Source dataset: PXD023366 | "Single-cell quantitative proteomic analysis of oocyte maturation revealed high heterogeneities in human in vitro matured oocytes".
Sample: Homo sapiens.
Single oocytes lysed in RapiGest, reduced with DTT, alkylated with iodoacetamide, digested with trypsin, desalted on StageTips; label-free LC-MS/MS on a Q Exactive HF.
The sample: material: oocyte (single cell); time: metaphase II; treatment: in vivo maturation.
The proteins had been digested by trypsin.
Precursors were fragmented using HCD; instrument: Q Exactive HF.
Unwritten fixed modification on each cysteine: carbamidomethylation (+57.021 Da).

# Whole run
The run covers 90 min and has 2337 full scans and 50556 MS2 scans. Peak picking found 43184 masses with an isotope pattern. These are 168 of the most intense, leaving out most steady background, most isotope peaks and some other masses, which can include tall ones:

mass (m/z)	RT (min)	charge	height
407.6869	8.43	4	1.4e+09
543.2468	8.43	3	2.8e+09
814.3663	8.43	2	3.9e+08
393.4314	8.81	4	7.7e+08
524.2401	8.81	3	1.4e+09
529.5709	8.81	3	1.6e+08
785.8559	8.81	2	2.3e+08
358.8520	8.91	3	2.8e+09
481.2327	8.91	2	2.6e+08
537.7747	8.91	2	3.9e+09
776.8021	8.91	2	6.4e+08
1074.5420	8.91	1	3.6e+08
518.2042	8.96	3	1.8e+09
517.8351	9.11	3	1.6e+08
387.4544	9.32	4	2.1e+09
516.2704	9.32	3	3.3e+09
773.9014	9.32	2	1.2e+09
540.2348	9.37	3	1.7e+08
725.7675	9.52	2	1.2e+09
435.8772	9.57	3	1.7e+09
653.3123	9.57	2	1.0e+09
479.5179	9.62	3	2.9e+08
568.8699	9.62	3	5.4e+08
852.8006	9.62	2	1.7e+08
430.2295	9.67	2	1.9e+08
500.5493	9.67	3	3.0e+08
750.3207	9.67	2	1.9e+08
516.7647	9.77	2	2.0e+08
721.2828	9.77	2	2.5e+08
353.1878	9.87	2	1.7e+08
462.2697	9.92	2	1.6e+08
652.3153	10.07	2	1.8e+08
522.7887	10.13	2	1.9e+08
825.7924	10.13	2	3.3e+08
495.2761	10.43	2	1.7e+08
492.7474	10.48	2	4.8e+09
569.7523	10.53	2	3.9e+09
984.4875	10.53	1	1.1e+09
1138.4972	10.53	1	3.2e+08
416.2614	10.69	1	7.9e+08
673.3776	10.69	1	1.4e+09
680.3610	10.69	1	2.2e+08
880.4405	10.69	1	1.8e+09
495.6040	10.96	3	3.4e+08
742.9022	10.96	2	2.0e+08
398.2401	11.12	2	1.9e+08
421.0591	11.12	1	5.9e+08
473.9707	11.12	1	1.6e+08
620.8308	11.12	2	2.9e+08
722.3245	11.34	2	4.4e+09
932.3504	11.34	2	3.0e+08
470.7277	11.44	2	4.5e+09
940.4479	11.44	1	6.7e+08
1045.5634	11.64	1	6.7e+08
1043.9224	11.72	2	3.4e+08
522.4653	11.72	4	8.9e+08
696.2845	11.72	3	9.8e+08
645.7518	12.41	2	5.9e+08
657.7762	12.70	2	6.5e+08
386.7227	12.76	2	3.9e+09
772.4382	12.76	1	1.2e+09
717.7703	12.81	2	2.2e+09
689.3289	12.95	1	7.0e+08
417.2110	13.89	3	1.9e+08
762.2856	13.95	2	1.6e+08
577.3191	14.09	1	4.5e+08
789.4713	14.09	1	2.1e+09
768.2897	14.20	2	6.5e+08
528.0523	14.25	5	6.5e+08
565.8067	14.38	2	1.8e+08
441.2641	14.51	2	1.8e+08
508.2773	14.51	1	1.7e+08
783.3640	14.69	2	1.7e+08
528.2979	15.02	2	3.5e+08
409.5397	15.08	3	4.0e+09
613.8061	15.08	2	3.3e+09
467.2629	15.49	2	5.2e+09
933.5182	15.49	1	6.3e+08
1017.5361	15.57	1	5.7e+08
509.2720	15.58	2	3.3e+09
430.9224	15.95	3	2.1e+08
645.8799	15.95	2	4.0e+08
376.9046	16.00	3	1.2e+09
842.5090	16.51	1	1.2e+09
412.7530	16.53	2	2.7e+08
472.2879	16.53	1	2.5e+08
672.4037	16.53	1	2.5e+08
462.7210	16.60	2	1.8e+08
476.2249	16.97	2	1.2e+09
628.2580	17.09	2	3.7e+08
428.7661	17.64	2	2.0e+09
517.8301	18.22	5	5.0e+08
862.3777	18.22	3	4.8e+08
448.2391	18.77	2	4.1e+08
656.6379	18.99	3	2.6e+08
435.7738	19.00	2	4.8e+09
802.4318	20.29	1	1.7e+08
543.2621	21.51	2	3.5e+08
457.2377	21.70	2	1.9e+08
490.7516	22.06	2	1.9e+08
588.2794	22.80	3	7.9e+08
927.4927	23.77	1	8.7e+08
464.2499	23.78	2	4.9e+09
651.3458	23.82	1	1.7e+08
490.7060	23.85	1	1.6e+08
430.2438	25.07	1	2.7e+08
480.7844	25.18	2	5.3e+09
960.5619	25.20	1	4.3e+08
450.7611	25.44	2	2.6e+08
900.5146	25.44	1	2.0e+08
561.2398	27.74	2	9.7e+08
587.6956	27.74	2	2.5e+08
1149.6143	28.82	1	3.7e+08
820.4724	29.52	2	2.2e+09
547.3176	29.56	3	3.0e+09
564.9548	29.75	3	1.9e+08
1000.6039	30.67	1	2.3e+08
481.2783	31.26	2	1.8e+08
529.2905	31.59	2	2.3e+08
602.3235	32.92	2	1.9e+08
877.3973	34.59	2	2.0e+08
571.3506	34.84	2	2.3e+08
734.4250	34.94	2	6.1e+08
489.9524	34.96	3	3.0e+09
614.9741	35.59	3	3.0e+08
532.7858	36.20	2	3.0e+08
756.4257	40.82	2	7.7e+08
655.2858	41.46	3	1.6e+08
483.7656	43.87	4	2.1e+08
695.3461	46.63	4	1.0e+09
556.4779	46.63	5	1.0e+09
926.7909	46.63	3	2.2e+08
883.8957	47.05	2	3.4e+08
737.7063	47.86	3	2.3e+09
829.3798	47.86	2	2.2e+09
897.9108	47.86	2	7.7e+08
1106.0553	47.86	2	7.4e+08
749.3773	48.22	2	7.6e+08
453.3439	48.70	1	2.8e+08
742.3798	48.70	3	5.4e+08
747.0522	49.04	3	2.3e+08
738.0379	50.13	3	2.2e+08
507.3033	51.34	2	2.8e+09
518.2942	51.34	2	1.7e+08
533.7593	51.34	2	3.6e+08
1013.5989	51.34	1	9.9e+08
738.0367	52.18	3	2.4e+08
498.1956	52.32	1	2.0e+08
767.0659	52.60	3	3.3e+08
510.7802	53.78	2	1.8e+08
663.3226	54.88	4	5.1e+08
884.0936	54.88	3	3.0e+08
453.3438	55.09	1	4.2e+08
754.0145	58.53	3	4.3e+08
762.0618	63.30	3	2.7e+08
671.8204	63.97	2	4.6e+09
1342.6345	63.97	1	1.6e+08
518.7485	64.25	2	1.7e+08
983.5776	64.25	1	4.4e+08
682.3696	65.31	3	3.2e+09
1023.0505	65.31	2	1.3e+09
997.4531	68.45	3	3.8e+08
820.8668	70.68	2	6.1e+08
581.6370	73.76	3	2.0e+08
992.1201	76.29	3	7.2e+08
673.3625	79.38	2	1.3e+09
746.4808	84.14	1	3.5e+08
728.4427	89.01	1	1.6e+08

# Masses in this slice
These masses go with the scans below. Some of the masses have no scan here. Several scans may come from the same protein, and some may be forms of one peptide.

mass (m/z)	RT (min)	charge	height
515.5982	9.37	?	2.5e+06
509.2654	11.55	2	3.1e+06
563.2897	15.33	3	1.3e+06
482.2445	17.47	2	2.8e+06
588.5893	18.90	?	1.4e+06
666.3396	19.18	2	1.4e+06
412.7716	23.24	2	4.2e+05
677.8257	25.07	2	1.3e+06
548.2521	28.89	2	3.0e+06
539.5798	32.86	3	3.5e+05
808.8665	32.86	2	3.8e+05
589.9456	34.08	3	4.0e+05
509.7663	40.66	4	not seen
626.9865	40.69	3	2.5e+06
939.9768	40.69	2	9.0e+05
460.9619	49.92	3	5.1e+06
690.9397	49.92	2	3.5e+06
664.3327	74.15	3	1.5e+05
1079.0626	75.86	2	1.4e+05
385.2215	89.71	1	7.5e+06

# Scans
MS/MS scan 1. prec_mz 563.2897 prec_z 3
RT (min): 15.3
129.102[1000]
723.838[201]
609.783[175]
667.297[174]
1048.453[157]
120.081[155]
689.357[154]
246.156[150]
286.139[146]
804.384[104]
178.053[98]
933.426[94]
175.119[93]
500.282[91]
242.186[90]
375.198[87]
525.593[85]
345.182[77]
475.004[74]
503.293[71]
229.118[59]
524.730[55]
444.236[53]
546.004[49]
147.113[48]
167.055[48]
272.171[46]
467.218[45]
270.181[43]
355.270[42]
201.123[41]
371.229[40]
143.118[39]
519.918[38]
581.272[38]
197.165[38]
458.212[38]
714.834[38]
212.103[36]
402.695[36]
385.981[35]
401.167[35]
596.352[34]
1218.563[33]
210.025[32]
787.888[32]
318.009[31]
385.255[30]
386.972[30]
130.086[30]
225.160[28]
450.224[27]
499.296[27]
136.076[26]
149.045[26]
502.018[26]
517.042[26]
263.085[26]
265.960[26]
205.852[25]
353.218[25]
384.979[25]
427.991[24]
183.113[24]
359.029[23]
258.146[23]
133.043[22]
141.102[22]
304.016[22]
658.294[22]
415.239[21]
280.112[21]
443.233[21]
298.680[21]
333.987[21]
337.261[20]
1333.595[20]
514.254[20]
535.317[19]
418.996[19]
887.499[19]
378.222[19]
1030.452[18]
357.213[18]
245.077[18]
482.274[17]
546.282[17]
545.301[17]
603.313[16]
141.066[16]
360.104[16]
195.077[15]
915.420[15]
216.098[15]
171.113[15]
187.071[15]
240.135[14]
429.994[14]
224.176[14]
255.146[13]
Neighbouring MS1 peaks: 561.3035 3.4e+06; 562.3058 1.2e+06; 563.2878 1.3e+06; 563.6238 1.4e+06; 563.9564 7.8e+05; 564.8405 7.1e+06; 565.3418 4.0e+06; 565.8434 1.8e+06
Call: LKLDGLDEDGEKEAR
ID confidence: near certain, 99%
Source protein: Alpha-2-macroglobulin receptor-associated protein (LRPAP1, P30533)
Peak annotations:
y1: 175.119
b2-H2O: 224.176
b2-NH3: 225.160
b2: 242.186
y2: 246.156
int(LDG): 286.139
b3-H2O: 337.261
y6²⁺: 345.182
b3: 355.270
int(KLD): 357.213
int(DED): 360.104
y3: 375.198
b7²⁺: 378.222
int(DGLD): 401.167
y7²⁺: 402.695
y8-H2O²⁺: 458.212
y8²⁺: 467.218
y4: 503.293
y9²⁺: 524.730
y14³⁺: 525.593
y10²⁺: 581.272
y11²⁺: 609.783
y12-H2O²⁺: 658.294
y12²⁺: 667.297
y6: 689.357
y13-H2O²⁺: 714.834
y13²⁺: 723.838
y14²⁺: 787.888
y7: 804.384
y8-H2O: 915.420
y8: 933.426
y9-H2O: 1030.452
y9: 1048.453
y11: 1218.563
y12: 1333.595

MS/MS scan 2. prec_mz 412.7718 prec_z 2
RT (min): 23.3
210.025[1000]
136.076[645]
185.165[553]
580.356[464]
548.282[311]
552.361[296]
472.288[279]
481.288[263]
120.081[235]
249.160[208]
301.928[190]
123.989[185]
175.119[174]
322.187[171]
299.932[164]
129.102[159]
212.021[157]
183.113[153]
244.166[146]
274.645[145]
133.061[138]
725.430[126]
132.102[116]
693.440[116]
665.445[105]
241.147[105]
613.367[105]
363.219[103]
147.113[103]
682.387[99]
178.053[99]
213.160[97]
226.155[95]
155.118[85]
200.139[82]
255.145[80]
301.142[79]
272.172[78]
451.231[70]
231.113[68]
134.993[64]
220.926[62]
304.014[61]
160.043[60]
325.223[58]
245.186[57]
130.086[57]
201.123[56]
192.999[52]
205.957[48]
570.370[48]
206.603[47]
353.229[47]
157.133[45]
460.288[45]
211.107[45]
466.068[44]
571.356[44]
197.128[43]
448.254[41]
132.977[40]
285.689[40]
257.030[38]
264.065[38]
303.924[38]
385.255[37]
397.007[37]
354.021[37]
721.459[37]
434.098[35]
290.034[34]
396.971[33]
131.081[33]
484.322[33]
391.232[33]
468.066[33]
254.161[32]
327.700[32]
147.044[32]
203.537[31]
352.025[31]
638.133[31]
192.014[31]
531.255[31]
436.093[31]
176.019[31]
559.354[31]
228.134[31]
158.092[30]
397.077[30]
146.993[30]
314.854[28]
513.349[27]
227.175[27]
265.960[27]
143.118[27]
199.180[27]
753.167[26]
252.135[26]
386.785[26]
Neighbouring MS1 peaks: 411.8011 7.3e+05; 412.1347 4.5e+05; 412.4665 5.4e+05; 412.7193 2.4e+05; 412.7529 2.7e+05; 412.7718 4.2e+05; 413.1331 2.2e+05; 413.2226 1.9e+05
Call: unknown

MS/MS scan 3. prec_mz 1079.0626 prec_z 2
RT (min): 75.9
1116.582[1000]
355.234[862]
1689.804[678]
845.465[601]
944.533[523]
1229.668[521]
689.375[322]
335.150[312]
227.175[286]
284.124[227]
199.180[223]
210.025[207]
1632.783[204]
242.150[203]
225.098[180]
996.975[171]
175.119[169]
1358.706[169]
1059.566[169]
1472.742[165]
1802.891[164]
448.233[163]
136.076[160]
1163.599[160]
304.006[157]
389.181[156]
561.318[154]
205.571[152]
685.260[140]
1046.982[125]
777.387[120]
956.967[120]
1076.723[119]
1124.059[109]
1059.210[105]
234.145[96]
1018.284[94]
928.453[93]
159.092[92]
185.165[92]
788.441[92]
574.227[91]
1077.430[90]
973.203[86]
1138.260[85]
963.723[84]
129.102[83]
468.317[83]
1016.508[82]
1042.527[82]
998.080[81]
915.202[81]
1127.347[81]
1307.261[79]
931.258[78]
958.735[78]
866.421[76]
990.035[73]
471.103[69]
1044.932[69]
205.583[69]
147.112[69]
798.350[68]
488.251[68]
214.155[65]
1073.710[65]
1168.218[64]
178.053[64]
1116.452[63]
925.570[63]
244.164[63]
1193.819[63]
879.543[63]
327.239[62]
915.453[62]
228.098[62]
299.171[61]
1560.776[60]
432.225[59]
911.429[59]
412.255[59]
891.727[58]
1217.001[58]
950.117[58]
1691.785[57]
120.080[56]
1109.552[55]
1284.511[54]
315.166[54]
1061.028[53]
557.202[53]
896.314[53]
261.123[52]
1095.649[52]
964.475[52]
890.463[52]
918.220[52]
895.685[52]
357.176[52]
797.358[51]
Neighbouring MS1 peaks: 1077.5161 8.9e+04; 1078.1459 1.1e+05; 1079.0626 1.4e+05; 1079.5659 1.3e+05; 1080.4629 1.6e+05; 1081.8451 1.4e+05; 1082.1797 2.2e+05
Call: ILQIGCNEIGDVGVQLLCR
ID confidence: near certain, 99%
Source protein: NACHT, LRR and PYD domains-containing protein 4 (NLRP4, Q96MN2)
Peak annotations:
y1: 175.119
a2: 199.180
int(LQ-CO): 214.155
b2: 227.175
int(LQ): 242.150
int(QIG): 299.171
a3: 327.239
y2: 335.150
b3: 355.234
int(NEI): 357.176
int(LQIG): 412.255
y3: 448.233
b4: 468.317
y4: 561.318
y5: 689.375
y6: 788.441
y7: 845.465
b8-NH3: 911.429
b8: 928.453
y8: 944.533
y17-H2O²⁺: 956.967
y9-NH3: 1042.527
y9: 1059.566
y10: 1116.582
y11: 1229.668
y12: 1358.706
y13: 1472.742
y14: 1632.783
y15: 1689.804
y16: 1802.891

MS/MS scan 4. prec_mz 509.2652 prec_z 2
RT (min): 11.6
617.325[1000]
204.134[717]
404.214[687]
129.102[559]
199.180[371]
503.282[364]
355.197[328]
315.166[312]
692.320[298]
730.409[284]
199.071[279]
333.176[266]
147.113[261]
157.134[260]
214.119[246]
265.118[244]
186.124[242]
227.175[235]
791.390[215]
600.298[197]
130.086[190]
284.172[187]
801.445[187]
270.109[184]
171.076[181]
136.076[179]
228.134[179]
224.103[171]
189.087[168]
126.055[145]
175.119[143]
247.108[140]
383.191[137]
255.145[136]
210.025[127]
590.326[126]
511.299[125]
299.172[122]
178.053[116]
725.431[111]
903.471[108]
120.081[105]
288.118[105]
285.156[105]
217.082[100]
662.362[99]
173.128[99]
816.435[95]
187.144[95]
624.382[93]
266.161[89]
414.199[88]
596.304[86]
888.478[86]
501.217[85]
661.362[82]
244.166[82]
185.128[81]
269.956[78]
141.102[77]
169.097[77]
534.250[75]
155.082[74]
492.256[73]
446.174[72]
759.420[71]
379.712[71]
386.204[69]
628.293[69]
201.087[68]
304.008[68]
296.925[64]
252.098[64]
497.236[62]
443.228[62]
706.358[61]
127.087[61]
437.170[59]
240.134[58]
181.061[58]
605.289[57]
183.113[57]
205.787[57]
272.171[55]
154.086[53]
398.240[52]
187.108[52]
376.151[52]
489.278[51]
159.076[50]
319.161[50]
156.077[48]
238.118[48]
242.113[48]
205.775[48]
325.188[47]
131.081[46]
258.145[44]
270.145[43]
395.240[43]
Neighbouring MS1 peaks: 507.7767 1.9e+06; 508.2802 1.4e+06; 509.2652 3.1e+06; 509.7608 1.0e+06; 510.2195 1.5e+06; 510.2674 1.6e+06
Call: ESAINVAEGK
ID confidence: near certain, 99%
Source protein: Stomatin-like protein 2, mitochondrial (STOML2, Q9UJZ1)
Peak annotations:
y1-H2O: 129.102
y1-NH3: 130.086
y1: 147.113
y2-H2O: 186.124
y2-NH3: 187.108
a2: 189.087
b2-H2O: 199.071
y2: 204.134
b2: 217.082
b3-H2O: 270.109
int(NVA): 285.156
b3: 288.118
int(AIN): 299.172
y3-H2O: 315.166
y3: 333.176
b4-H2O: 383.191
y4-H2O: 386.204
int(AINV): 398.240
y4: 404.214
int(NVAE): 414.199
b5-H2O: 497.236
y5: 503.282
b6-H2O: 596.304
y6-NH3: 600.298
y6: 617.325
y7: 730.409
y8: 801.445
y9: 888.478

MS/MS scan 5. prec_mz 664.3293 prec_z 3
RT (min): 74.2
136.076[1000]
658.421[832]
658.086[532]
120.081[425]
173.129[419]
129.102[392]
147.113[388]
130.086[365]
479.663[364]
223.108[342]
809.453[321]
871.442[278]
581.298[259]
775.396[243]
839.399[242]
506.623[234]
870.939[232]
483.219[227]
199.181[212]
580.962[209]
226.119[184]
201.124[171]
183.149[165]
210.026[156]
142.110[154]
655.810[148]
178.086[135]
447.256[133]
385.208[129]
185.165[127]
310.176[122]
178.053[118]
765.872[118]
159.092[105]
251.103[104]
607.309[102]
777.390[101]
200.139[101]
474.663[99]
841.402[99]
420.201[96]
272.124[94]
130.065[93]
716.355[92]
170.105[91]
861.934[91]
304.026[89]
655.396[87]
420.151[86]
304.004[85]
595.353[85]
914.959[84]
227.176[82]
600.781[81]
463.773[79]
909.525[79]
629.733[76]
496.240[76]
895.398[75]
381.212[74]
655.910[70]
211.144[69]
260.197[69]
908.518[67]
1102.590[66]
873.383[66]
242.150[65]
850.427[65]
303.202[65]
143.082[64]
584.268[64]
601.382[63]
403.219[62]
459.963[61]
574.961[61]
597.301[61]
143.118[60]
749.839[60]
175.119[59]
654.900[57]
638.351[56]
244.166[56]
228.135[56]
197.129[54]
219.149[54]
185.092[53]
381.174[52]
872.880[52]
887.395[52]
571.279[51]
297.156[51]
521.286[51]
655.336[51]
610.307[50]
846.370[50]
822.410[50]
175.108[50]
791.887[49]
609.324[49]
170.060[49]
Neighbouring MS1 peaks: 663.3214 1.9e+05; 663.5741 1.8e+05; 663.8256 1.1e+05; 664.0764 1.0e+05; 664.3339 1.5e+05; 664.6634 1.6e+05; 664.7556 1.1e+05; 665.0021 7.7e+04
Call: YSPLSVLTIEPDGSIAYK, carrying a calcium ion in place of two protons (+37.947 Da) at an undetermined site
ID confidence: toss-up, 40%
Source protein: Growth/differentiation factor 9 (GDF9, O60383), if the peptide is right
Peak annotations:
y1-H2O: 129.102
y1-NH3: 130.086
imm Y: 136.076
y1: 147.113
a2: 223.108
b2: 251.103
y2: 310.176
y3: 381.212
int(SPLS): 385.208
y16³⁺: 580.962
y16³⁺ 13C: 581.298
y6: 638.351
y14²⁺: 765.872
y15²⁺: 822.410
y8: 850.427
y16-H2O²⁺: 861.934
y16²⁺: 870.939
y16²⁺ 13C: 871.442

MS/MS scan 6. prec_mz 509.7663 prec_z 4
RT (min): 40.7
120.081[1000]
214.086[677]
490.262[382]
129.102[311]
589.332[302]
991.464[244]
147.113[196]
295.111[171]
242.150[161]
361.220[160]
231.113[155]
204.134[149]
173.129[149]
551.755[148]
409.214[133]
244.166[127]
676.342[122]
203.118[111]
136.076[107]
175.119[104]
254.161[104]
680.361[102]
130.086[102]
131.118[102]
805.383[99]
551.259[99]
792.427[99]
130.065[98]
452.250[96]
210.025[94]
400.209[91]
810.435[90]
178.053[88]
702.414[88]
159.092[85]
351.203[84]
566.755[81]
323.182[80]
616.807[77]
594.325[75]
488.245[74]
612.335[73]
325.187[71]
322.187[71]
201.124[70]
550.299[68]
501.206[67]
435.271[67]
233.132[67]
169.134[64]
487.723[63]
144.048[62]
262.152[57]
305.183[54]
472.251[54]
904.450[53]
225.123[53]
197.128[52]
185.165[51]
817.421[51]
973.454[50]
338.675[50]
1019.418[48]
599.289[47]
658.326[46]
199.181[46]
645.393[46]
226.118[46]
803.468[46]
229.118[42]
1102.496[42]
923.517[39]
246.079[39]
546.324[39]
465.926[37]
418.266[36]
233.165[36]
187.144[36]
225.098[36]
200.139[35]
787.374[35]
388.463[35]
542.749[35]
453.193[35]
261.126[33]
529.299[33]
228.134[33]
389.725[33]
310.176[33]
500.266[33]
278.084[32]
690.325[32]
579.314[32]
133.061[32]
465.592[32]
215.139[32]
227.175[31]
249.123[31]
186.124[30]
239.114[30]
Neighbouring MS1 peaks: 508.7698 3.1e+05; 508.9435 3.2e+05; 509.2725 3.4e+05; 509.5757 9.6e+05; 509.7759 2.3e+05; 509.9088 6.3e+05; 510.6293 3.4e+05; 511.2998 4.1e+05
Call: MRQLNGFQQEITLNTNK via the M+1 peak
ID confidence: long shot, 25%
Source protein: Nesprin-2 (SYNE2, Q8WXH0), if the peptide is right
Peak annotations:
imm F: 120.081
y1-H2O: 129.102
y1-NH3: 130.086
y1: 147.113
b8²⁺: 488.245
b4: 529.299
y5: 589.332
b10²⁺: 616.807
y7: 803.468
y14²⁺: 810.435

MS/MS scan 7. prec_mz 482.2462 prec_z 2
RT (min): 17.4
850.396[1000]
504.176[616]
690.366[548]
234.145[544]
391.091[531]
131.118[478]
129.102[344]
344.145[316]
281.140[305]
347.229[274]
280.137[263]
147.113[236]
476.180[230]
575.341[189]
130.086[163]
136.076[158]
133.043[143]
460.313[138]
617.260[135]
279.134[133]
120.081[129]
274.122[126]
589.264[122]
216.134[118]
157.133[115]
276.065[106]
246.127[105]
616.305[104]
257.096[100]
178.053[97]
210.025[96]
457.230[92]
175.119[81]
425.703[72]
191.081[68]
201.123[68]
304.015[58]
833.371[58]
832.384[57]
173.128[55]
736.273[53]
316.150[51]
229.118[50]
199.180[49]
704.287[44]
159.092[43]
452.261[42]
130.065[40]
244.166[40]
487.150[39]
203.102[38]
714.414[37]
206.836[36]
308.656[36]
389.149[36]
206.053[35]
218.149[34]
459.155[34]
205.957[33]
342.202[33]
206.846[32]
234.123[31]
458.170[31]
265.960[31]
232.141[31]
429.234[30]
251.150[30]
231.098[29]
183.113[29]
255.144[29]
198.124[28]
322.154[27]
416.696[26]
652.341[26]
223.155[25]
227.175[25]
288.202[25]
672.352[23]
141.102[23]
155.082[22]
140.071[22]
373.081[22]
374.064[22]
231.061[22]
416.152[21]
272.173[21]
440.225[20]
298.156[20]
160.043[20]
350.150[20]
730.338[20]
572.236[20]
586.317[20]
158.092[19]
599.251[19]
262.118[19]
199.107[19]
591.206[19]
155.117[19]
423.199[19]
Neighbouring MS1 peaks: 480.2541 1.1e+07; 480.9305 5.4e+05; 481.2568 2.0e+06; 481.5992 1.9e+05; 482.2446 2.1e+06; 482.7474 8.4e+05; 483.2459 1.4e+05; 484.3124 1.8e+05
Call: ICDDLISK
ID confidence: near certain, 99%
Source protein: Transforming acidic coiled-coil-containing protein 3 (TACC3, Q9Y6A5)
Peak annotations:
y1-H2O: 129.102
y1-NH3: 130.086
imm C(cam): 133.043
y1: 147.113
int(IS-CO): 173.128
int(IS-H2O): 183.113
int(LI-CO): 199.180
int(IS): 201.123
y2-H2O: 216.134
int(LI): 227.175
int(DL): 229.118
int(DD): 231.061
y2: 234.145
a2: 246.127
b2: 274.122
int(CD): 276.065
int(DLI): 342.202
int(DDL): 344.145
y3: 347.229
b3: 389.149
int(CDD): 391.091
y7-H2O²⁺: 416.696
y7²⁺: 425.703
int(DLIS): 429.234
int(DDLI): 457.230
y4: 460.313
a4: 476.180
b4: 504.176
y5: 575.341
a5: 589.264
b5-H2O: 599.251
b5: 617.260
y6-H2O: 672.352
y6: 690.366
b6: 730.338
y7-H2O: 832.384
y7-NH3: 833.371
y7: 850.396

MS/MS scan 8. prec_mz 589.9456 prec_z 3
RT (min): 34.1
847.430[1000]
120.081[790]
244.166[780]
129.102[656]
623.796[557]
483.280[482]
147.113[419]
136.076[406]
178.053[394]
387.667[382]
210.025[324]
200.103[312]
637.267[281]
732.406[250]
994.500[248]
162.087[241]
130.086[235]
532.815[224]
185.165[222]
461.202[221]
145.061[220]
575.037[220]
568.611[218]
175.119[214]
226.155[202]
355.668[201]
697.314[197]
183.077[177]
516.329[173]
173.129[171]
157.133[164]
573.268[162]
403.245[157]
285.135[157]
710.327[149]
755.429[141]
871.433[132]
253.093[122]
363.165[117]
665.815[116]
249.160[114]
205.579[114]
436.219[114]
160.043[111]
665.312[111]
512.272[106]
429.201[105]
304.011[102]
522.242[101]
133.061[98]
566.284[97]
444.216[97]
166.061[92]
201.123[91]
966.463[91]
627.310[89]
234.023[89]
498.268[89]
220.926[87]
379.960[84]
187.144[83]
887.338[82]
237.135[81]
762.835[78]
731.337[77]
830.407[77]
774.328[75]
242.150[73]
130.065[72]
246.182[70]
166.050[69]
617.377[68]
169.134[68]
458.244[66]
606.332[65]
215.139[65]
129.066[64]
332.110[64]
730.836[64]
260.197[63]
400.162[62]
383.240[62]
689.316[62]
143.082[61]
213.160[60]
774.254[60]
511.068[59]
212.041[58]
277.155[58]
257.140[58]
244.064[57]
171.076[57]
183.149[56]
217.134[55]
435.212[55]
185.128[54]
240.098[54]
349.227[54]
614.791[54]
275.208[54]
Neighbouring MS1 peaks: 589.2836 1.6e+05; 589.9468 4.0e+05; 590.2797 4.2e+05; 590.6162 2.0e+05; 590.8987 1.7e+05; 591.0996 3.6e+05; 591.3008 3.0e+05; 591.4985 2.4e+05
Call: RVFITDDFHDM[+15.9949]MPK
ID confidence: likely, 65%
Runners-up: RVFITDDFHDMM[+15.9949]PK, long shot, 35%
Source protein: Endoplasmin (HSP90B1, P14625)
Peak annotations, assuming the first:
b2-NH3²⁺: 120.081
y1-H2O: 129.102
y1-NH3: 130.086
y1: 147.113
y2-H2O: 226.155
y2: 244.166
int(TDD): 332.110
y6-CH4SO²⁺: 355.668
y6²⁺: 387.667
int(DFH): 400.162
b3: 403.245
y7-CH4SO²⁺: 429.201
y4-CH4SO: 458.244
y7²⁺: 461.202
b4: 516.329
y4: 522.242
b9²⁺: 566.284
parent-CH4SO³⁺: 568.611
y5-CH4SO: 573.268
b10-H2O²⁺: 614.791
b5: 617.377
b10²⁺: 623.796
y5: 637.267
b11²⁺: 697.314
y6-CH4SO: 710.327
b6: 732.406
b12²⁺: 762.835
y6: 774.328
b7-NH3: 830.407
b7: 847.430
b8: 994.500

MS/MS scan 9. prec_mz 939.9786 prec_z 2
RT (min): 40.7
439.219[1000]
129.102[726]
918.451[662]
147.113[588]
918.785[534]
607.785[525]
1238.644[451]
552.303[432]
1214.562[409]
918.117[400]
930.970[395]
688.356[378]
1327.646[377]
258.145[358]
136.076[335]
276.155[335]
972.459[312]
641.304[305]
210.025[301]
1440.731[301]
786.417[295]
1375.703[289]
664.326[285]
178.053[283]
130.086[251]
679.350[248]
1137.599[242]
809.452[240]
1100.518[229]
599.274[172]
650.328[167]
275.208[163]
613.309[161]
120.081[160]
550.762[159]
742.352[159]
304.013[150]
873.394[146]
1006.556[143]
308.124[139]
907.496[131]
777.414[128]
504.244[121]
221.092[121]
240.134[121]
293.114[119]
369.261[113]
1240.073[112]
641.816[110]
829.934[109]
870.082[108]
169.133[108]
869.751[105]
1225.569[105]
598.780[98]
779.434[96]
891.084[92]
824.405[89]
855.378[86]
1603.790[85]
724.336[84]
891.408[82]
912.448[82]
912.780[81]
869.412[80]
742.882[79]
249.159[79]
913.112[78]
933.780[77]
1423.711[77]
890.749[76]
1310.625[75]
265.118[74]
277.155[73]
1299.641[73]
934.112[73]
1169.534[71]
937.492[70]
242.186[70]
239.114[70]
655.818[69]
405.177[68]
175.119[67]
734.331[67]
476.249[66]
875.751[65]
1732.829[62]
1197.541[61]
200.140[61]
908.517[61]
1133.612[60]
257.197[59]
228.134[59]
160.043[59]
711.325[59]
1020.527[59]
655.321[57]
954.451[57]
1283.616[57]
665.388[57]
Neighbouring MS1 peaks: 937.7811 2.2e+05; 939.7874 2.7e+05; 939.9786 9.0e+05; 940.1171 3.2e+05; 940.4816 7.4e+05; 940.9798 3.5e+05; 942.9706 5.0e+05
Call: YGSPVHTMVQNIIYEK
ID confidence: near certain, 99%
Source protein: Growth/differentiation factor 9 (GDF9, O60383)
Peak annotations:
y1-H2O: 129.102
y1-NH3: 130.086
imm Y: 136.076
y1: 147.113
int(VQ-CO): 200.140
b2: 221.092
int(VQ): 228.134
int(HT): 239.114
int(IY-CO): 249.159
y2-H2O: 258.145
int(YE-CO): 265.118
y2: 276.155
int(IY): 277.155
int(YE): 293.114
b3: 308.124
b4: 405.177
y3: 439.219
a5: 476.249
b5: 504.244
b10²⁺: 550.762
y4: 552.303
b11-H2O²⁺: 598.780
b11-NH3²⁺: 599.274
b11²⁺: 607.785
a6: 613.309
b6: 641.304
b12-H2O²⁺: 655.321
b12-NH3²⁺: 655.818
b12²⁺: 664.326
y5: 665.388
y11-H2O²⁺: 679.350
y11²⁺: 688.356
b7-H2O: 724.336
b7: 742.352
y13-H2O²⁺: 777.414
y6: 779.434
y13²⁺: 786.417
y14²⁺: 829.934
b8-H2O: 855.378
b8: 873.394
y7: 907.496
parent-H2O²⁺: 930.970
b9-H2O: 954.451
b9: 972.459
y8: 1006.556
b10: 1100.518
y9: 1137.599
b11-NH3: 1197.541
b11: 1214.562
y10: 1238.644
b12-NH3: 1310.625
b12: 1327.646
y11: 1375.703
b13-NH3: 1423.711
b13: 1440.731
b14: 1603.790
b15: 1732.829

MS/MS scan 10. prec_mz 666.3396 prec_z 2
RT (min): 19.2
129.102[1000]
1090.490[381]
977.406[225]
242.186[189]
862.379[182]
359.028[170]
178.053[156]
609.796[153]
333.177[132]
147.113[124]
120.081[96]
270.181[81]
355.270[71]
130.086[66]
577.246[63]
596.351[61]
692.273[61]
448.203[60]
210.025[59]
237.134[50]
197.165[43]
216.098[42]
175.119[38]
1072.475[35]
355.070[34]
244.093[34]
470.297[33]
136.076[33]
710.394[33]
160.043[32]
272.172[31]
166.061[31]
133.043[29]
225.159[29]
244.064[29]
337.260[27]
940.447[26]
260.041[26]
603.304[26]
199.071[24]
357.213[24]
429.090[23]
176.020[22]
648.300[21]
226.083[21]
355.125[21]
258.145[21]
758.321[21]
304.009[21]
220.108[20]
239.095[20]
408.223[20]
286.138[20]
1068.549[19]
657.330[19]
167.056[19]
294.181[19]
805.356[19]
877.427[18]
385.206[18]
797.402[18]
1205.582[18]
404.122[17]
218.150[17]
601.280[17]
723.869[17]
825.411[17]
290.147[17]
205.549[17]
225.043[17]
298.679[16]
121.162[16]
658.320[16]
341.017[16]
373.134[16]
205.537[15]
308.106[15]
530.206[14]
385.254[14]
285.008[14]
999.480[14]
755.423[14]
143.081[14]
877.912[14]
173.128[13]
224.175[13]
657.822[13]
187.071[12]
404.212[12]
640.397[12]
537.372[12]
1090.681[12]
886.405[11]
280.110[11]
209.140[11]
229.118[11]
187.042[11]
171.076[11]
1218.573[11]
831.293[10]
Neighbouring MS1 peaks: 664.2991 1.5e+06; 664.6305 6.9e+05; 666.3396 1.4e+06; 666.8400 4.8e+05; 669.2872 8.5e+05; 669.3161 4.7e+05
Compared with scan 1, the neutral mass is about 356.18 Da lighter. Shared peaks include that scan's b2 and b3. Moved by the same mass: that scan's y4 to 147.113 (y1 here), y6 to 333.177 (y3 here), y7 to 448.203 (y4 here), y8 to 577.246 (y5 here), y9 to 692.273 (y6 here).
Call: LKLDGLDEDGEK
ID confidence: near certain, 99%
Source protein: Alpha-2-macroglobulin receptor-associated protein (LRPAP1, P30533)
Peak annotations:
y1-H2O: 129.102
y1-NH3: 130.086
y1: 147.113
b2-H2O: 224.175
b2-NH3: 225.159
b2: 242.186
y2-H2O: 258.145
int(LDG): 286.138
y3: 333.177
b3-H2O: 337.260
b3: 355.270
int(KLD): 357.213
y4: 448.203
b4: 470.297
y5: 577.246
y11-NH3²⁺: 601.280
y11²⁺: 609.796
b6: 640.397
parent-H2O²⁺: 657.330
parent-NH3²⁺: 657.822
parent-NH3²⁺ 13C: 658.320
y6: 692.273
b7: 755.423
y7: 805.356
y8: 862.379
y9: 977.406
y10-H2O: 1072.475
y10: 1090.490

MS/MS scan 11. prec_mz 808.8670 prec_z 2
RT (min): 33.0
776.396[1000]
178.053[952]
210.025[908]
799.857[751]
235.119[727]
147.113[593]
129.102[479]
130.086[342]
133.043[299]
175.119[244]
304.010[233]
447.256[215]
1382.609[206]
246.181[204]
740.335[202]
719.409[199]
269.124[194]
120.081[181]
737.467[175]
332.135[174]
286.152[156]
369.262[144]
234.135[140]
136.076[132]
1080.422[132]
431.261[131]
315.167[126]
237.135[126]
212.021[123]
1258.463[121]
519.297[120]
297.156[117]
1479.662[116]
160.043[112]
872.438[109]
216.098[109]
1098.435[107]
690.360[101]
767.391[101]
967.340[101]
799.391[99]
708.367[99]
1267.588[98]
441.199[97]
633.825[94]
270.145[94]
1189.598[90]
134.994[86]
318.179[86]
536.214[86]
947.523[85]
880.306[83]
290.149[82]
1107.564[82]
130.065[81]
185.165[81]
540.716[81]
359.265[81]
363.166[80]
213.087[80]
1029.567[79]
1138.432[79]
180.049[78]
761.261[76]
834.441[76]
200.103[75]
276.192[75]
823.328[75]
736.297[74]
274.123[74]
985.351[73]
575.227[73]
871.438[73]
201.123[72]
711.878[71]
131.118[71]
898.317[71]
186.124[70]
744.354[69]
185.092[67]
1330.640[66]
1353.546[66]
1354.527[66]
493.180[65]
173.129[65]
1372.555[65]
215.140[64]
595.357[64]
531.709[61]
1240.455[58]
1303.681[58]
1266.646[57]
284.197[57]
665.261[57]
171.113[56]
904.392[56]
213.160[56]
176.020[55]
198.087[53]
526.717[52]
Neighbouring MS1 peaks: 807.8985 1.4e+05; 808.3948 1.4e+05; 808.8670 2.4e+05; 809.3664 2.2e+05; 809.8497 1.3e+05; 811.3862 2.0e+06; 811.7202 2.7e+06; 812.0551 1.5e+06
Call: HPDCCLDSLCLVK
ID confidence: near certain, 99%
Source protein: NACHT, LRR and PYD domains-containing protein 4 (NLRP4, Q96MN2)
Peak annotations:
y1-H2O: 129.102
y1-NH3: 130.086
imm C(cam): 133.043
y1: 147.113
b2: 235.119
y2: 246.181
b3-H2O: 332.135
y3: 359.265
b8²⁺: 493.180
y4: 519.297
b9-H2O²⁺: 540.716
y6: 719.409
y12²⁺: 740.335
int(PDCCLD): 761.261
parent-H2O²⁺: 799.857
y7: 834.441
b7-H2O: 880.306
b7: 898.317
y8: 947.523
b8-H2O: 967.340
b8: 985.351
b9-H2O: 1080.422
b9: 1098.435
y9: 1107.564
b10-H2O: 1240.455
b10: 1258.463
y10: 1267.588
b11-H2O: 1353.546
y11: 1382.609
y12: 1479.662

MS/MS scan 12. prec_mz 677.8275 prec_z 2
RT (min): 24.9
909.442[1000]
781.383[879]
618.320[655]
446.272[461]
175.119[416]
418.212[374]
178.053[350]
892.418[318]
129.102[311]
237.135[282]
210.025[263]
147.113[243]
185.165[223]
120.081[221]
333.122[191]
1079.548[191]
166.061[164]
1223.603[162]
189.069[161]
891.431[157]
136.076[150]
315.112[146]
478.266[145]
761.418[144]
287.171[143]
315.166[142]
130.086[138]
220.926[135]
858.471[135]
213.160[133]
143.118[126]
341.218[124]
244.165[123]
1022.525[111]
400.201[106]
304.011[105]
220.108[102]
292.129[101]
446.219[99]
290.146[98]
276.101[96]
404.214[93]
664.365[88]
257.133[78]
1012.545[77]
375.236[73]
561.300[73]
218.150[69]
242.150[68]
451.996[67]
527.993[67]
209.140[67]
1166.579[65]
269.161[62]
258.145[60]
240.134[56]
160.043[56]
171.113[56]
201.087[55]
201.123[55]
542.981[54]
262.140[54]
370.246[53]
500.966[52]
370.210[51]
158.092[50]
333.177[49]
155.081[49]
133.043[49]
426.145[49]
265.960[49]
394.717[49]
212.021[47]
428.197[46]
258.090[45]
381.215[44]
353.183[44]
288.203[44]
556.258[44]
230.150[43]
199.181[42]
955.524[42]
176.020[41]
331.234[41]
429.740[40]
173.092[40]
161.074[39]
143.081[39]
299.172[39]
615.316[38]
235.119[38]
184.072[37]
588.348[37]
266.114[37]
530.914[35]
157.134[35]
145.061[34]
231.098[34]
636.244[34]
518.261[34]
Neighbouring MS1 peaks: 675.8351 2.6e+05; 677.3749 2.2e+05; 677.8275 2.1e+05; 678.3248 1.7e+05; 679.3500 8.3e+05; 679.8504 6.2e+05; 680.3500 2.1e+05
Call: MGSGIQYGDASLR
ID confidence: near certain, 99%
Source protein: Ras-related protein Rab-4B (RAB4B, P61018)
Peak annotations:
imm Y: 136.076
int(GI-CO): 143.118
int(GS): 145.061
y1-NH3: 158.092
a2: 161.074
int(GI): 171.113
y1: 175.119
b2: 189.069
int(SL): 201.123
int(SGI-H2O): 240.134
int(IQ): 242.150
b3-H2O: 258.090
int(SGI): 258.145
b3: 276.101
y2: 288.203
int(QY): 292.129
int(GIQ): 299.172
b4-H2O: 315.112
int(GSGI): 315.166
b4: 333.122
y3: 375.236
b5-H2O: 428.197
y8-H2O²⁺: 446.219
y4: 446.272
b6-H2O: 556.258
y5: 561.300
y6: 618.320
y7: 781.383
y8-H2O: 891.431
y8-NH3: 892.418
y8: 909.442
y9: 1022.525
y10: 1079.548
y11: 1166.579
y12: 1223.603
Apparently also in the isolation window: LVEGPPPPPEPPK (2+, m/z 677.37): y1 147.113, b2 213.160, y2 244.165, y3 341.218, y6 664.365, y7 761.418, y8 858.471, y9 955.524, y10 1012.545

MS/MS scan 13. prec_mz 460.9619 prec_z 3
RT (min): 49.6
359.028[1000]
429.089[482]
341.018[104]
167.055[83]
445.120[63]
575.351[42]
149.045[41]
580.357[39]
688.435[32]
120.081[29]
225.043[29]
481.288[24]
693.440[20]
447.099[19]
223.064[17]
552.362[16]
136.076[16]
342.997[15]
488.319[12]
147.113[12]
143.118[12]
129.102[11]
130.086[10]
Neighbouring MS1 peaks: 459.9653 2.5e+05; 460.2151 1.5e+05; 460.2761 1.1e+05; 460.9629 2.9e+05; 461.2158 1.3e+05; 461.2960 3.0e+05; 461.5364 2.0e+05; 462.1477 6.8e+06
Call: RPVQVLLSSLLR
ID confidence: very likely, 90%
Source protein: NACHT, LRR and PYD domains-containing protein 4 (NLRP4, Q96MN2)
Peak annotations:
b4: 481.288
y4: 488.319
a5: 552.362
y5: 575.351
b5: 580.357
y6: 688.435
b6: 693.440

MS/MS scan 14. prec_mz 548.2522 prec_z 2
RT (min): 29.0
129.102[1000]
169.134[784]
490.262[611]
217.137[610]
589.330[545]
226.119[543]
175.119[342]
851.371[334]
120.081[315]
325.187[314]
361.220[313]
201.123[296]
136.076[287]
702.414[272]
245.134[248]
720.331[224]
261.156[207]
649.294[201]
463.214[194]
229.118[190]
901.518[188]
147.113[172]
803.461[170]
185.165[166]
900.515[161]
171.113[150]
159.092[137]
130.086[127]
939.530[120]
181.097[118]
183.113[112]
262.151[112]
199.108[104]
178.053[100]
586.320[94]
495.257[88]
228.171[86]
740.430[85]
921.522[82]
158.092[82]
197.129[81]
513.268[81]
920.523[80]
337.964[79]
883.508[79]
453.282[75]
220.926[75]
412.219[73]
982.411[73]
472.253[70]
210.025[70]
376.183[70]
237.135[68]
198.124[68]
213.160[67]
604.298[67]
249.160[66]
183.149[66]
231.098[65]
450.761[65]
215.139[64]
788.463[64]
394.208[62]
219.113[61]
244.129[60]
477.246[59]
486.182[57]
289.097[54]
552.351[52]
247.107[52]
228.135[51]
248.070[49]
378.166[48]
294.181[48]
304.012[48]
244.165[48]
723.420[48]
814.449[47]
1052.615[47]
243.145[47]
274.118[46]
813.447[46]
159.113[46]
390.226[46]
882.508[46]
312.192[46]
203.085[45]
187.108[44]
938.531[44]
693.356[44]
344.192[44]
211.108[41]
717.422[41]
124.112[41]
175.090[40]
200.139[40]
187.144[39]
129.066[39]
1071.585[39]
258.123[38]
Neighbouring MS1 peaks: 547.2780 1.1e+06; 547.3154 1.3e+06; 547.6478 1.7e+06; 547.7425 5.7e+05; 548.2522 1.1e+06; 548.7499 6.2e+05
Call: LMMAWSDNK
ID confidence: near certain, 99%
Source protein: NACHT, LRR and PYD domains-containing protein 4 (NLRP4, Q96MN2)
Peak annotations:
y1-H2O: 129.102
y1-NH3: 130.086
y1: 147.113
imm W: 159.092
a2: 217.137
y2-H2O: 243.145
y2-NH3: 244.129
b2: 245.134
y2: 261.156
y3: 376.183
y4: 463.214
y5: 649.294
y7: 851.371
y8: 982.411

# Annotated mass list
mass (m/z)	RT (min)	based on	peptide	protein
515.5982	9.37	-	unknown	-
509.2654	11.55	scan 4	ESAINVAEGK	STOML2
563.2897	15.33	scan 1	LKLDGLDEDGEKEAR	LRPAP1
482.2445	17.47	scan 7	ICDDLISK	TACC3
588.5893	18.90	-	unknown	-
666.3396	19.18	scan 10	LKLDGLDEDGEK	LRPAP1
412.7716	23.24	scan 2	unknown	-
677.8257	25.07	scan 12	MGSGIQYGDASLR	RAB4B
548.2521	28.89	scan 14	LMMAWSDNK	NLRP4
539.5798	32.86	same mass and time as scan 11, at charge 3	HPDCCLDSLCLVK	NLRP4
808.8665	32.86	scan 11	HPDCCLDSLCLVK	NLRP4
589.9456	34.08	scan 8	RVFITDDFHDM[+15.9949]MPK (site uncertain)	HSP90B1
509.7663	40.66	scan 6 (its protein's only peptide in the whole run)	MRQLNGFQQEITLNTNK via the M+1 peak (only a guess)	SYNE2, if the peptide is right (rests on one peptide)
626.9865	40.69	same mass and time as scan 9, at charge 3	YGSPVHTMVQNIIYEK	GDF9
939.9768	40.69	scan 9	YGSPVHTMVQNIIYEK	GDF9
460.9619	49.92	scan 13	RPVQVLLSSLLR	NLRP4
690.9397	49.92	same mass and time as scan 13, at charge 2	RPVQVLLSSLLR	NLRP4
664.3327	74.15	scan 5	YSPLSVLTIEPDGSIAYK with a calcium ion in place of two protons (+37.947 Da); the site is not settled (only a guess)	GDF9, if the peptide is right
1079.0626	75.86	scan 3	ILQIGCNEIGDVGVQLLCR	NLRP4
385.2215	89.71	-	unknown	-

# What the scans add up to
- Scans 1 and 10: 2 peptides of Alpha-2-macroglobulin receptor-associated protein (LRPAP1, P30533). These scans cover residues 96-110 of its 357 residues.
- Scans 3, 11, 13 and 14: 4 peptides of NACHT, LRR and PYD domains-containing protein 4 (NLRP4, Q96MN2). These scans cover residues 168-176, 255-266, 833-845 and 868-886 of its 994 residues.